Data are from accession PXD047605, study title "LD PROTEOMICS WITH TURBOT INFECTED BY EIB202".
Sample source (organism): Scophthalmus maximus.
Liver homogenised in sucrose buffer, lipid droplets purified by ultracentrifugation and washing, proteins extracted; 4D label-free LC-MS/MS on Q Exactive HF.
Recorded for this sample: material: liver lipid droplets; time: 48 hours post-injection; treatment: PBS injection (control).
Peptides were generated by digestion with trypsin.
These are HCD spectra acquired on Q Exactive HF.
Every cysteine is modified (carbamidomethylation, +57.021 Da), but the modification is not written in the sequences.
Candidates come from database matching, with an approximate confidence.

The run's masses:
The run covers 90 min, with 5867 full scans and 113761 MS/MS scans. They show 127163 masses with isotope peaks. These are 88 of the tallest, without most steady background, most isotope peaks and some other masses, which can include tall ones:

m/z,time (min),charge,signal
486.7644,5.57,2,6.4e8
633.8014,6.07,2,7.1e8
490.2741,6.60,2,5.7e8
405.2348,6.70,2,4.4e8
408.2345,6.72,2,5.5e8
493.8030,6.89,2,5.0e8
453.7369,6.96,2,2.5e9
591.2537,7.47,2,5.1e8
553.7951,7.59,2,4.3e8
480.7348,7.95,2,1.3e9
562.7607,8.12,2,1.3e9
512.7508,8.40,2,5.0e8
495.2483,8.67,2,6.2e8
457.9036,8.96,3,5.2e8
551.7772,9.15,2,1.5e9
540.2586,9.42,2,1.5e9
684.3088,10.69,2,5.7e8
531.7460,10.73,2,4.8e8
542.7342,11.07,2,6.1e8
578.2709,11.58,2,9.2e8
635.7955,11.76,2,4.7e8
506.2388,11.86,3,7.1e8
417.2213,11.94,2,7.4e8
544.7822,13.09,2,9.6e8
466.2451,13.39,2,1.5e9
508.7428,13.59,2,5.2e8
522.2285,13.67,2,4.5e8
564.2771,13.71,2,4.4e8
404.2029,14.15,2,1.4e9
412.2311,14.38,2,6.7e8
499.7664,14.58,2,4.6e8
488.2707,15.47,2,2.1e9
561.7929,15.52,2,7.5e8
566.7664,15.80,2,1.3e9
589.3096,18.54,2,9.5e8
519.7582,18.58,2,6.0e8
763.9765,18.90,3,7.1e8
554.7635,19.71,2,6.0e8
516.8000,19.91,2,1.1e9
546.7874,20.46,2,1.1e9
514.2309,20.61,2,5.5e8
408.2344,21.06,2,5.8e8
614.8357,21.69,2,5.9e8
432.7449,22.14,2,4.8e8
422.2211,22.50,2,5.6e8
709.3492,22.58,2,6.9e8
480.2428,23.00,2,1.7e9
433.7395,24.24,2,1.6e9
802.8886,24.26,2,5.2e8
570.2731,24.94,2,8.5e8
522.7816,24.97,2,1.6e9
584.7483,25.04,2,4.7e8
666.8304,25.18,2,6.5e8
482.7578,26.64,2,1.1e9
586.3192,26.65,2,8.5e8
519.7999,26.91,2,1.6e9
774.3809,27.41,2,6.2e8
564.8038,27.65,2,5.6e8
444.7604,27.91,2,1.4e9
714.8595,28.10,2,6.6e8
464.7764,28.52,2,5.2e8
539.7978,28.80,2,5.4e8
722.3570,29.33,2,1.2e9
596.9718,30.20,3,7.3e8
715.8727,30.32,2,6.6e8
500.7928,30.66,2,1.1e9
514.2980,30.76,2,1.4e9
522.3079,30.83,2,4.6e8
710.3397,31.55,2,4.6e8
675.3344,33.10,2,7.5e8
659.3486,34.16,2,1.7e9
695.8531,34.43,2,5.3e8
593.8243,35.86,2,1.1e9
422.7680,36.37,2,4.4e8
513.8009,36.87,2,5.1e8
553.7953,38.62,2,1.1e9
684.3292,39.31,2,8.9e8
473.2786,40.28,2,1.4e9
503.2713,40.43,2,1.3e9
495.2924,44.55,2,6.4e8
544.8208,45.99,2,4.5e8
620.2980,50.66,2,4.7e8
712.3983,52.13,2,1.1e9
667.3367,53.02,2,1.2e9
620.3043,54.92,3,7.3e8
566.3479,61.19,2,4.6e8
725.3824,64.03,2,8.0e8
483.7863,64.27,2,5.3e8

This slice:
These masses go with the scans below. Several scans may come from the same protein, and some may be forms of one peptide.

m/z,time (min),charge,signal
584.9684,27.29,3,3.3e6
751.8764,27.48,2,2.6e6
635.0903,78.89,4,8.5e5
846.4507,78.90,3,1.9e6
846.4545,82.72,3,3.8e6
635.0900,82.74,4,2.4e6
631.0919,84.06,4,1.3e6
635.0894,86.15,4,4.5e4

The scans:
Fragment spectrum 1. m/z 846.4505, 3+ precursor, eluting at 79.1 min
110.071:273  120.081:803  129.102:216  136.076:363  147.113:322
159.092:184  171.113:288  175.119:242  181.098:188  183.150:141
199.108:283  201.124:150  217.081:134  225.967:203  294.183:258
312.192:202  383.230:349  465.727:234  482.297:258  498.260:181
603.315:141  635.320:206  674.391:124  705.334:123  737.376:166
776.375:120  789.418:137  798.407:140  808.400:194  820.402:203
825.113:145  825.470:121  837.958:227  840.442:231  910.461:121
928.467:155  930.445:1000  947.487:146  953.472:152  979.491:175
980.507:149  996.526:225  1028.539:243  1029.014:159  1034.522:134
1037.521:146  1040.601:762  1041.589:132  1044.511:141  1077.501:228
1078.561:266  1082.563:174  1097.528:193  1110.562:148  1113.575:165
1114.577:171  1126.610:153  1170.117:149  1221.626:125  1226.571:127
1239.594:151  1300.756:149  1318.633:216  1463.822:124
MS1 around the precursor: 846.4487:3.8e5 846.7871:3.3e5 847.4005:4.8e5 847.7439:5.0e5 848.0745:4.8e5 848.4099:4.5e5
Peak annotations:
mz,ion
175.119,y1 +R
705.334,y6
930.445,y8 +PQ
465.727,y8++
1077.501,y9 +M(ox)
1318.633,y12 +GAI
820.402,y15++ +HAL
1028.539,y19++
1113.575,y21++ +AV
1170.117,y22++ +L
199.108,b2 +PT
312.192,b3 +L
383.230,b4 +A
482.297,b5 +V
674.391,b14++
1082.563,b21++
996.526,y19-CH4SO++
181.098,b2-H2O
294.183,b3-H2O
171.113,a2
825.113,precursor-CH4SO+++
840.442,precursor-H2O+++
110.071,immonium H
120.081,immonium F
ID: PTLAVVGFIHALGAIM(ox)PQAEMQAR
Probability: 0.99
Protein: Flavin-containing monooxygenase (SMAX5B_017607, A0A2U9C3Z0)

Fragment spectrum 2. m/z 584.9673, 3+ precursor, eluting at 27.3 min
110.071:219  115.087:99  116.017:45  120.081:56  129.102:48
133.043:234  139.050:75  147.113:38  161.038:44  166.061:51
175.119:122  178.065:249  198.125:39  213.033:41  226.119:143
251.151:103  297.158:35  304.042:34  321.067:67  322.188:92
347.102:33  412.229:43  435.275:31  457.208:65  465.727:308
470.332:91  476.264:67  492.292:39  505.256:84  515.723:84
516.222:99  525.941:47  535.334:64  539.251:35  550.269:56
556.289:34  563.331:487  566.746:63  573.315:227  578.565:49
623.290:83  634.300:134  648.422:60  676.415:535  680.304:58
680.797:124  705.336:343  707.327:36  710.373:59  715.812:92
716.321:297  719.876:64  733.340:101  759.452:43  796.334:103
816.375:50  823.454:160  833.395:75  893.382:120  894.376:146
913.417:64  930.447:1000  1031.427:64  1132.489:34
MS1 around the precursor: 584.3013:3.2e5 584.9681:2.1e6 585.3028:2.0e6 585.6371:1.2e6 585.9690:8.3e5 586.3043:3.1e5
Relative to scan 1, this peptide measures about 784.45 Da lighter. The peaks in common include that scan's y1, y6, y8 and y8++.
Peak annotations:
mz,ion
175.119,y1 +R
505.256,y4 +MQA
634.300,y5 +E
705.336,y6 +A
833.395,y7 +Q
930.447,y8 +P
465.727,y8++
251.151,b2 +IH
322.188,b3 +A
435.275,b4 +L
492.292,b5 +G
563.331,b6 +A
676.415,b7 +I
823.454,b8 +M(ox)
412.229,b8++
816.375,y7-NH3
913.417,y8-NH3
759.452,b8-CH4SO
535.334,a6
648.422,a7
198.125,int. PQ-CO
226.119,int. PQ
297.158,int. PQA
110.071,immonium H
ID: IHALGAIM(ox)PQAEMQAR
Probability: 0.99
Protein: Flavin-containing monooxygenase (SMAX5B_017607, A0A2U9C3Z0)

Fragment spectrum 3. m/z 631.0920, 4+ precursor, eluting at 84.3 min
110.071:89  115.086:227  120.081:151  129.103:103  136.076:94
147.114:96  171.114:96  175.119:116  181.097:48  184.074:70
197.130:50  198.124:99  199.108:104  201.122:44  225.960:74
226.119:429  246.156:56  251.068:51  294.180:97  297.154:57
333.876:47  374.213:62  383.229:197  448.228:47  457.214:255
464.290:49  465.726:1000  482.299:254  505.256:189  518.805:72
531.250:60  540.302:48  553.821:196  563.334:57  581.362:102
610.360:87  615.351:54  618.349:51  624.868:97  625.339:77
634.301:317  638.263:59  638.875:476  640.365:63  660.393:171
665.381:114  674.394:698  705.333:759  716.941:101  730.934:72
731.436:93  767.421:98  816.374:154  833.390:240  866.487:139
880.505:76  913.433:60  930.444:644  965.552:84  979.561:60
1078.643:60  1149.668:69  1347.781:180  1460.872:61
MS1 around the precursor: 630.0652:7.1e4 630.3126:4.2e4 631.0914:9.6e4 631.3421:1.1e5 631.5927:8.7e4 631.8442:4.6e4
Relative to scan 1, the neutral mass is about 15.99 Da lighter. Recurring here: that scan's b2, b4, b5, b14++, y1, y6, y8 and y8++.
Peak annotations:
mz,ion
175.119,y1 +R
246.156,y2 +A
374.213,y3 +Q
505.256,y4 +M
634.301,y5 +E
705.333,y6 +A
833.390,y7 +Q
930.444,y8 +P
465.726,y8++
531.250,y9++ +M
199.108,b2 +PT
383.229,b4 +LA
482.299,b5 +V
581.362,b6 +V
553.821,b11++
610.360,b12++ +L
638.875,b13++ +G
1347.781,b14 +A
674.394,b14++
1460.872,b15 +I
730.934,b15++
816.374,y7-NH3
913.433,y8-NH3
457.214,y8-NH3++
181.097,b2-H2O
294.180,b3-H2O
464.290,b5-H2O
665.381,b14-H2O++
171.114,a2
198.124,int. PQ-CO
226.119,int. PQ
297.154,int. PQA
110.071,immonium H
120.081,immonium F
731.436,b15++ isotope
ID: PTLAVVGFIHALGAIMPQAEMQAR
Probability: 0.99
Protein: Flavin-containing monooxygenase (SMAX5B_017607, A0A2U9C3Z0)

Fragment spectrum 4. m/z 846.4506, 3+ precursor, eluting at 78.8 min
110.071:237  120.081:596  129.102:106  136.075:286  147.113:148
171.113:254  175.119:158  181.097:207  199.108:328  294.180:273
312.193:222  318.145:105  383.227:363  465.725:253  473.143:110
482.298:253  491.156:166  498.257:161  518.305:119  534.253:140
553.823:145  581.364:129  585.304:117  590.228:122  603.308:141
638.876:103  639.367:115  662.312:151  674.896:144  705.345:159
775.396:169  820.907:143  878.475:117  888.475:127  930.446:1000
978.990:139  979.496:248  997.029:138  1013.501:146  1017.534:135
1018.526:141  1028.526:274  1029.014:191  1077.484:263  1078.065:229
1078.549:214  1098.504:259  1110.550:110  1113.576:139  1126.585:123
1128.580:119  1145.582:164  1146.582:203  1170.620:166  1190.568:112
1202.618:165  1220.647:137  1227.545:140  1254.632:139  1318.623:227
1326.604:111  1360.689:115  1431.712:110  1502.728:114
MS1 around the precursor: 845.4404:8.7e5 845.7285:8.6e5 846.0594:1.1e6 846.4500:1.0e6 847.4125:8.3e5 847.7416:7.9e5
The same precursor as scan 1 and at about the same time. Shared peaks include that scan's y1, y6, y8, y8++, y9, y12, y19++ and y21++.
Peak annotations:
mz,ion
175.119,y1 +R
705.345,y6
930.446,y8 +PQ
465.725,y8++
1077.484,y9 +M(ox)
1190.568,y10 +I
1318.623,y12 +GA
1431.712,y13 +L
1502.728,y14 +A
978.990,y18++
1028.526,y19++ +V
1078.065,y20++ +V
1113.576,y21++ +A
1220.647,y23++ +TL
199.108,b2 +PT
312.193,b3 +L
383.227,b4 +A
482.298,b5 +V
581.364,b6 +V
518.305,b10++
553.823,b11++ +A
638.876,b13++ +LG
1254.632,y12-CH4SO
181.097,b2-H2O
294.180,b3-H2O
171.113,a2
110.071,immonium H
120.081,immonium F
979.496,y18++ isotope
ID: PTLAVVGFIHALGAIM(ox)PQAEMQAR
Probability: 0.99
Protein: Flavin-containing monooxygenase (SMAX5B_017607, A0A2U9C3Z0)

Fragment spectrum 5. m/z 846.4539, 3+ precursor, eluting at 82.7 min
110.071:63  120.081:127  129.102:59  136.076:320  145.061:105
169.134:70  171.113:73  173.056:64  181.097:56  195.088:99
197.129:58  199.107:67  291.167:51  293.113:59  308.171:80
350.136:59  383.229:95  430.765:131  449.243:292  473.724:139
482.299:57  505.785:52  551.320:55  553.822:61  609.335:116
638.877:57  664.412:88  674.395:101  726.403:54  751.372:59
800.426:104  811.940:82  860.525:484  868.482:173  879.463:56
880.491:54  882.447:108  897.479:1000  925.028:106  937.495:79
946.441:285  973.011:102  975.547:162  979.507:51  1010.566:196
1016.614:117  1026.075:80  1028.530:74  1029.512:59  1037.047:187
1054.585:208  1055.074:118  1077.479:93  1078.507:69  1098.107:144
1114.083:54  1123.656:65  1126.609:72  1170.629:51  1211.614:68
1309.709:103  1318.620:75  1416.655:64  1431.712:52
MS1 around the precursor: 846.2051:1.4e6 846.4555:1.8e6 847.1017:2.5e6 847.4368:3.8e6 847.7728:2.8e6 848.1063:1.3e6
The same precursor as scan 4, but 4 min later. A modification may sit on another residue here, which would move the fragments between the two sites. The peaks in common include scan 4's b4, b5, b11++, b13++, y9, y12, y13 and y19++.
Peak annotations:
mz,ion
946.441,y8
473.724,y8++
1077.479,y9 +M
1318.620,y12 +GAI
1431.712,y13 +L
1028.530,y19++
199.107,b2 +PT
383.229,b4 +LA
482.299,b5 +V
553.822,b11++
638.877,b13++ +LG
674.395,b14++ +A
882.447,y8-CH4SO
181.097,b2-H2O
171.113,a2
110.071,immonium H
120.081,immonium F
ID: PTLAVVGFIHALGAIMPQAEM(ox)QAR
Probability: 0.85
Protein: Flavin-containing monooxygenase (SMAX5B_017607, A0A2U9C3Z0)

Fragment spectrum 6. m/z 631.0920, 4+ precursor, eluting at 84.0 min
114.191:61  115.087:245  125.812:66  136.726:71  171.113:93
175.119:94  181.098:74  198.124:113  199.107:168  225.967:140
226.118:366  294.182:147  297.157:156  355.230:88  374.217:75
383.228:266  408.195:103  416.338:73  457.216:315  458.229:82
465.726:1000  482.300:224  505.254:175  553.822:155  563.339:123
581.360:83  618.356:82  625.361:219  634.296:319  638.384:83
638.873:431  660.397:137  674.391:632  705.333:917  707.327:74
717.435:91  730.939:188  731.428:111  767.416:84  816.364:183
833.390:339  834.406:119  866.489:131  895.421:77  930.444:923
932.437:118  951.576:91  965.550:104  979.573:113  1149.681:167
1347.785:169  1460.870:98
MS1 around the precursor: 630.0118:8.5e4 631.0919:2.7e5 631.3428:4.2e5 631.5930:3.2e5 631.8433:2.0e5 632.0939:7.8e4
Same precursor as scan 3 and at about the same time. The peaks in common include that scan's y1, y3, y4, y5, y6, y7, y8 and y8++.
Peak annotations:
mz,ion
175.119,y1 +R
374.217,y3 +QA
505.254,y4 +M
634.296,y5 +E
705.333,y6 +A
833.390,y7 +Q
930.444,y8 +P
465.726,y8++
199.107,b2 +PT
383.228,b4 +LA
482.300,b5 +V
581.360,b6 +V
638.384,b7 +G
553.822,b11++
638.873,b13++ +LG
1347.785,b14 +A
674.391,b14++
1460.870,b15 +I
730.939,b15++
816.364,y7-NH3
408.195,y7-H2O++
457.216,y8-NH3++
181.098,b2-H2O
294.182,b3-H2O
171.113,a2
198.124,int. PQ-CO
226.118,int. PQ
297.157,int. PQA
ID: PTLAVVGFIHALGAIMPQAEMQAR
Probability: 0.99
Protein: Flavin-containing monooxygenase (SMAX5B_017607, A0A2U9C3Z0)

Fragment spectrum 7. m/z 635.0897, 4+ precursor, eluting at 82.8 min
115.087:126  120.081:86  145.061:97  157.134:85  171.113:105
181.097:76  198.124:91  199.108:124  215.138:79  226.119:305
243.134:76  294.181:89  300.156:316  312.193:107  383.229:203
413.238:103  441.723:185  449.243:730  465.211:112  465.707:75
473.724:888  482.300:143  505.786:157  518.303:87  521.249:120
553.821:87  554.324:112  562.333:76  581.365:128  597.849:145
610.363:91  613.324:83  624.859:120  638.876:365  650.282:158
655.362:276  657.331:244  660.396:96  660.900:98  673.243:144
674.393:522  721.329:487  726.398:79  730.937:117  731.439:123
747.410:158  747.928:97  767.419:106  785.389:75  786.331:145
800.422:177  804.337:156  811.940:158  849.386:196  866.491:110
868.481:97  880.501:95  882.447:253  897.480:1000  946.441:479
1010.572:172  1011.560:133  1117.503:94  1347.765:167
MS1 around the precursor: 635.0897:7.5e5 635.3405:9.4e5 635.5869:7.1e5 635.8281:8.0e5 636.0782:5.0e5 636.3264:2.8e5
The same neutral mass as scan 1, in a different charge state, but 4 min later. A modification may sit on another residue here, which would move the fragments between the two sites. Shared peaks include scan 1's b2, b3, b4, b5 and b14++.
Peak annotations:
mz,ion
521.249,y4
721.329,y6 +AE
849.386,y7 +Q
946.441,y8 +P
473.724,y8++
199.108,b2 +PT
312.193,b3 +L
383.229,b4 +A
482.300,b5 +V
581.365,b6 +V
518.303,b10++
553.821,b11++ +A
610.363,b12++ +L
638.876,b13++ +G
674.393,b14++ +A
730.937,b15++ +I
657.331,y6-CH4SO
785.389,y7-CH4SO
882.447,y8-CH4SO
441.723,y8-CH4SO++
465.211,y8-NH3++
181.097,b2-H2O
294.181,b3-H2O
171.113,a2
198.124,int. PQ-CO
215.138,int. TL
226.119,int. PQ
120.081,immonium F
554.324,b11++ isotope
731.439,b15++ isotope
ID: PTLAVVGFIHALGAIMPQAEM(ox)QAR
Probability: 0.99
Protein: Flavin-containing monooxygenase (SMAX5B_017607, A0A2U9C3Z0)

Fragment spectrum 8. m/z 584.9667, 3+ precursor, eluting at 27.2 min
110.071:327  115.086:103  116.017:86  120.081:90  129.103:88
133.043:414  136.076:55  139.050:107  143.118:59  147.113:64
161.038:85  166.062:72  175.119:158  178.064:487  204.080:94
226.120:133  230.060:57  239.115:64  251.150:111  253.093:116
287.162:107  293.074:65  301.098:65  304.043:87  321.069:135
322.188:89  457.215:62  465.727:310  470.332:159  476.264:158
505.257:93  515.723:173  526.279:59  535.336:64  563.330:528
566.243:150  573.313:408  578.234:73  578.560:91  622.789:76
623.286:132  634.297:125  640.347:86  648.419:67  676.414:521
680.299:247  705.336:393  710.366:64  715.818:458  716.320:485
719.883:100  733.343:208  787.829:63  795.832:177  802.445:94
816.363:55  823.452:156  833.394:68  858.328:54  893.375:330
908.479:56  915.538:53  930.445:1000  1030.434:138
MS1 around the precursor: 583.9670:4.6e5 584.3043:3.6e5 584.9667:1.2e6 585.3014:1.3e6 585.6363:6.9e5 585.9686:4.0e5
Same precursor as scan 2 and at about the same time. Shared peaks include scan 2's b8, y1, y4, y5, y6, y7, y8 and y8++.
Peak annotations:
mz,ion
175.119,y1 +R
505.257,y4 +MQA
634.297,y5 +E
705.336,y6 +A
833.394,y7 +Q
930.445,y8 +P
465.727,y8++
251.150,b2 +IH
322.188,b3 +A
563.330,b6 +LGA
676.414,b7 +I
823.452,b8 +M(ox)
816.363,y7-NH3
457.215,y8-NH3++
622.789,y11-NH3++
535.336,a6
648.419,a7
110.071,immonium H
ID: IHALGAIM(ox)PQAEMQAR
Probability: 0.99
Protein: Flavin-containing monooxygenase (SMAX5B_017607, A0A2U9C3Z0)

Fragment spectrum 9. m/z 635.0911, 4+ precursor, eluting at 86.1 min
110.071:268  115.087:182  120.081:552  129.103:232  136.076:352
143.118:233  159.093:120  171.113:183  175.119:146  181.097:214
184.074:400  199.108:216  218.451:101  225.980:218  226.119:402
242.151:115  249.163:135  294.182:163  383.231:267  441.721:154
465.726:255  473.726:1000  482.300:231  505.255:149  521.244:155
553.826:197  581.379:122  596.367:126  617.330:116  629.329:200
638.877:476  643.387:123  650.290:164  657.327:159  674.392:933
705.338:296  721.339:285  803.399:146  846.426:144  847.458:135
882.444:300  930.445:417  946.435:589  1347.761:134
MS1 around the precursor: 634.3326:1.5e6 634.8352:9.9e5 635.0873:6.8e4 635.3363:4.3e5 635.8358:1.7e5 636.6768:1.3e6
The same neutral mass as scan 5, at another charge, but 3 min later. Recurring here: scan 5's b2, b4, b5, b11++, b13++, b14++, y8 and y8++.
Peak annotations:
mz,ion
175.119,y1 +R
521.244,y4 +M(ox)QA
650.290,y5 +E
721.339,y6 +A
946.435,y8 +PQ
473.726,y8++
199.108,b2 +PT
383.231,b4 +LA
482.300,b5 +V
553.826,b11++
638.877,b13++ +LG
1347.761,b14 +A
674.392,b14++
882.444,y8-CH4SO
181.097,b2-H2O
294.182,b3-H2O
171.113,a2
226.119,int. PQ
242.151,int. ALG
110.071,immonium H
120.081,immonium F
ID: PTLAVVGFIHALGAIMPQAEM(ox)QAR
Probability: 0.55
Not ruled out: PTLAVVGFIHALGAIM(ox)PQAEMQAR, 0.30
Protein: Flavin-containing monooxygenase (SMAX5B_017607, A0A2U9C3Z0)

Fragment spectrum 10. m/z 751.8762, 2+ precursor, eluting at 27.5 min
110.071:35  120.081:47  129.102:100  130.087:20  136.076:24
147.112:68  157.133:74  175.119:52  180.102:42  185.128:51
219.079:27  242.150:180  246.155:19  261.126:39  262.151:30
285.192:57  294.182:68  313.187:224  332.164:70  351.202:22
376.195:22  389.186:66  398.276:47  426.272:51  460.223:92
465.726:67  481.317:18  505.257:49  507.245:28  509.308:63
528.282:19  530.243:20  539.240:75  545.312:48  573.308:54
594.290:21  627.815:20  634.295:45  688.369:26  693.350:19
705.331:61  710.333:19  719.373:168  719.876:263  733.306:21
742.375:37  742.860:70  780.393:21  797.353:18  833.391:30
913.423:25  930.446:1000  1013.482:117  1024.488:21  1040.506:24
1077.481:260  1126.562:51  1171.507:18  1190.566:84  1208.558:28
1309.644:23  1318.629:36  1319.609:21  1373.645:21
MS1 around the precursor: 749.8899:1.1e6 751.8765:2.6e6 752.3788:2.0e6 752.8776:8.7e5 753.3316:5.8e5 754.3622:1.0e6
Against scan 8, the neutral mass is about 250.14 Da lighter. The peaks in common include that scan's y1, y4, y5, y6, y7, y8 and y8++. Moved by the same mass: scan 8's b6 to 313.187 (b4 here), b7 to 426.272 (b5 here), b8 to 573.308 (b6 here).
Peak annotations:
mz,ion
175.119,y1 +R
246.155,y2 +A
505.257,y4 +MQ
634.295,y5 +E
705.331,y6 +A
833.391,y7 +Q
930.446,y8 +P
465.726,y8++
1077.481,y9 +M(ox)
539.240,y9++
1190.566,y10 +I
1318.629,y12 +GA
185.128,b2 +AL
242.150,b3 +G
313.187,b4 +A
426.272,b5 +I
573.308,b6 +M(ox)
913.423,y8-NH3
1013.482,y9-CH4SO
507.245,y9-CH4SO++
530.243,y9-H2O++
1126.562,y10-CH4SO
509.308,b6-CH4SO
780.393,b8-H2O
157.133,a2
285.192,a4
398.276,a5
545.312,a6
719.876,precursor-CH4SO++
742.860,precursor-H2O++
261.126,int. IM(ox)
332.164,int. AIM(ox)
389.186,int. GAIM(ox)
ID: ALGAIM(ox)PQAEMQAR
Probability: 0.99
Protein: Flavin-containing monooxygenase (SMAX5B_017607, A0A2U9C3Z0)

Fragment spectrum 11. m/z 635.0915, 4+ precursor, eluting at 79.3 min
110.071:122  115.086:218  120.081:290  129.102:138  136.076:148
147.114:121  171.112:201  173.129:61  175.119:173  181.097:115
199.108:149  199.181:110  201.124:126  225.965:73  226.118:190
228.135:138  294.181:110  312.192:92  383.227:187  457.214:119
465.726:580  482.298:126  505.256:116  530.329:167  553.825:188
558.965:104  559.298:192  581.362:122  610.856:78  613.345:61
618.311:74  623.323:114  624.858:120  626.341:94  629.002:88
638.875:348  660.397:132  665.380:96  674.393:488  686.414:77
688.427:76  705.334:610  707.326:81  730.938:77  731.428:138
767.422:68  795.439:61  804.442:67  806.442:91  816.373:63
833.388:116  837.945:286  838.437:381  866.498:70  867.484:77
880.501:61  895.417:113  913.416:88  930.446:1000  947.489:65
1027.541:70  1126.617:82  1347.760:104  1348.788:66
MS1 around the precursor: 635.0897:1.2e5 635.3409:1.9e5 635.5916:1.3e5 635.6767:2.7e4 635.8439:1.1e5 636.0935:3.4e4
Same neutral mass as scan 5, in a different charge state, but 3 min earlier. A modification may sit on another residue here, which would move the fragments between the two sites. Recurring here: scan 5's b2, b4, b5, b11++, b13++ and b14++.
Peak annotations:
mz,ion
175.119,y1 +R
505.256,y4 +MQA
705.334,y6 +AE
833.388,y7 +Q
930.446,y8 +P
465.726,y8++
199.108,b2 +PT
312.192,b3 +L
383.227,b4 +A
482.298,b5 +V
581.362,b6 +V
553.825,b11++
638.875,b13++ +LG
674.393,b14++ +A
730.938,b15++ +I
816.373,y7-NH3
913.416,y8-NH3
457.214,y8-NH3++
181.097,b2-H2O
294.181,b3-H2O
665.380,b14-H2O++
795.439,b16-H2O++
171.112,a2
226.118,int. PQ
110.071,immonium H
120.081,immonium F
ID: PTLAVVGFIHALGAIM(ox)PQAEMQAR
Probability: 0.99
Protein: Flavin-containing monooxygenase (SMAX5B_017607, A0A2U9C3Z0)

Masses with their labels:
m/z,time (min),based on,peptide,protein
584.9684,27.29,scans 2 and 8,IHALGAIM(ox)PQAEMQAR,Flavin-containing monooxygenase (A0A2U9C3Z0)
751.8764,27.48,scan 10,ALGAIM(ox)PQAEMQAR,Flavin-containing monooxygenase (A0A2U9C3Z0)
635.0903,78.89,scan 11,PTLAVVGFIHALGAIM(ox)PQAEMQAR,Flavin-containing monooxygenase (A0A2U9C3Z0)
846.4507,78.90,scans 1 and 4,PTLAVVGFIHALGAIM(ox)PQAEMQAR,Flavin-containing monooxygenase (A0A2U9C3Z0)
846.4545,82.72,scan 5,PTLAVVGFIHALGAIMPQAEM(ox)QAR,Flavin-containing monooxygenase (A0A2U9C3Z0)
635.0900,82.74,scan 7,PTLAVVGFIHALGAIMPQAEM(ox)QAR,Flavin-containing monooxygenase (A0A2U9C3Z0)
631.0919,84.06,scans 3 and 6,PTLAVVGFIHALGAIMPQAEMQAR,Flavin-containing monooxygenase (A0A2U9C3Z0)
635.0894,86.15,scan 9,PTLAVVGFIHALGAIMPQAEM(ox)QAR (site uncertain),Flavin-containing monooxygenase (A0A2U9C3Z0)

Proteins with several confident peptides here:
- Scans 1, 2, 3, 4, 5, 6, 7, 8, 9, 10 and 11: 3 peptides of Flavin-containing monooxygenase (SMAX5B_017607, A0A2U9C3Z0). These scans cover residues 652-675 of its 840 residues.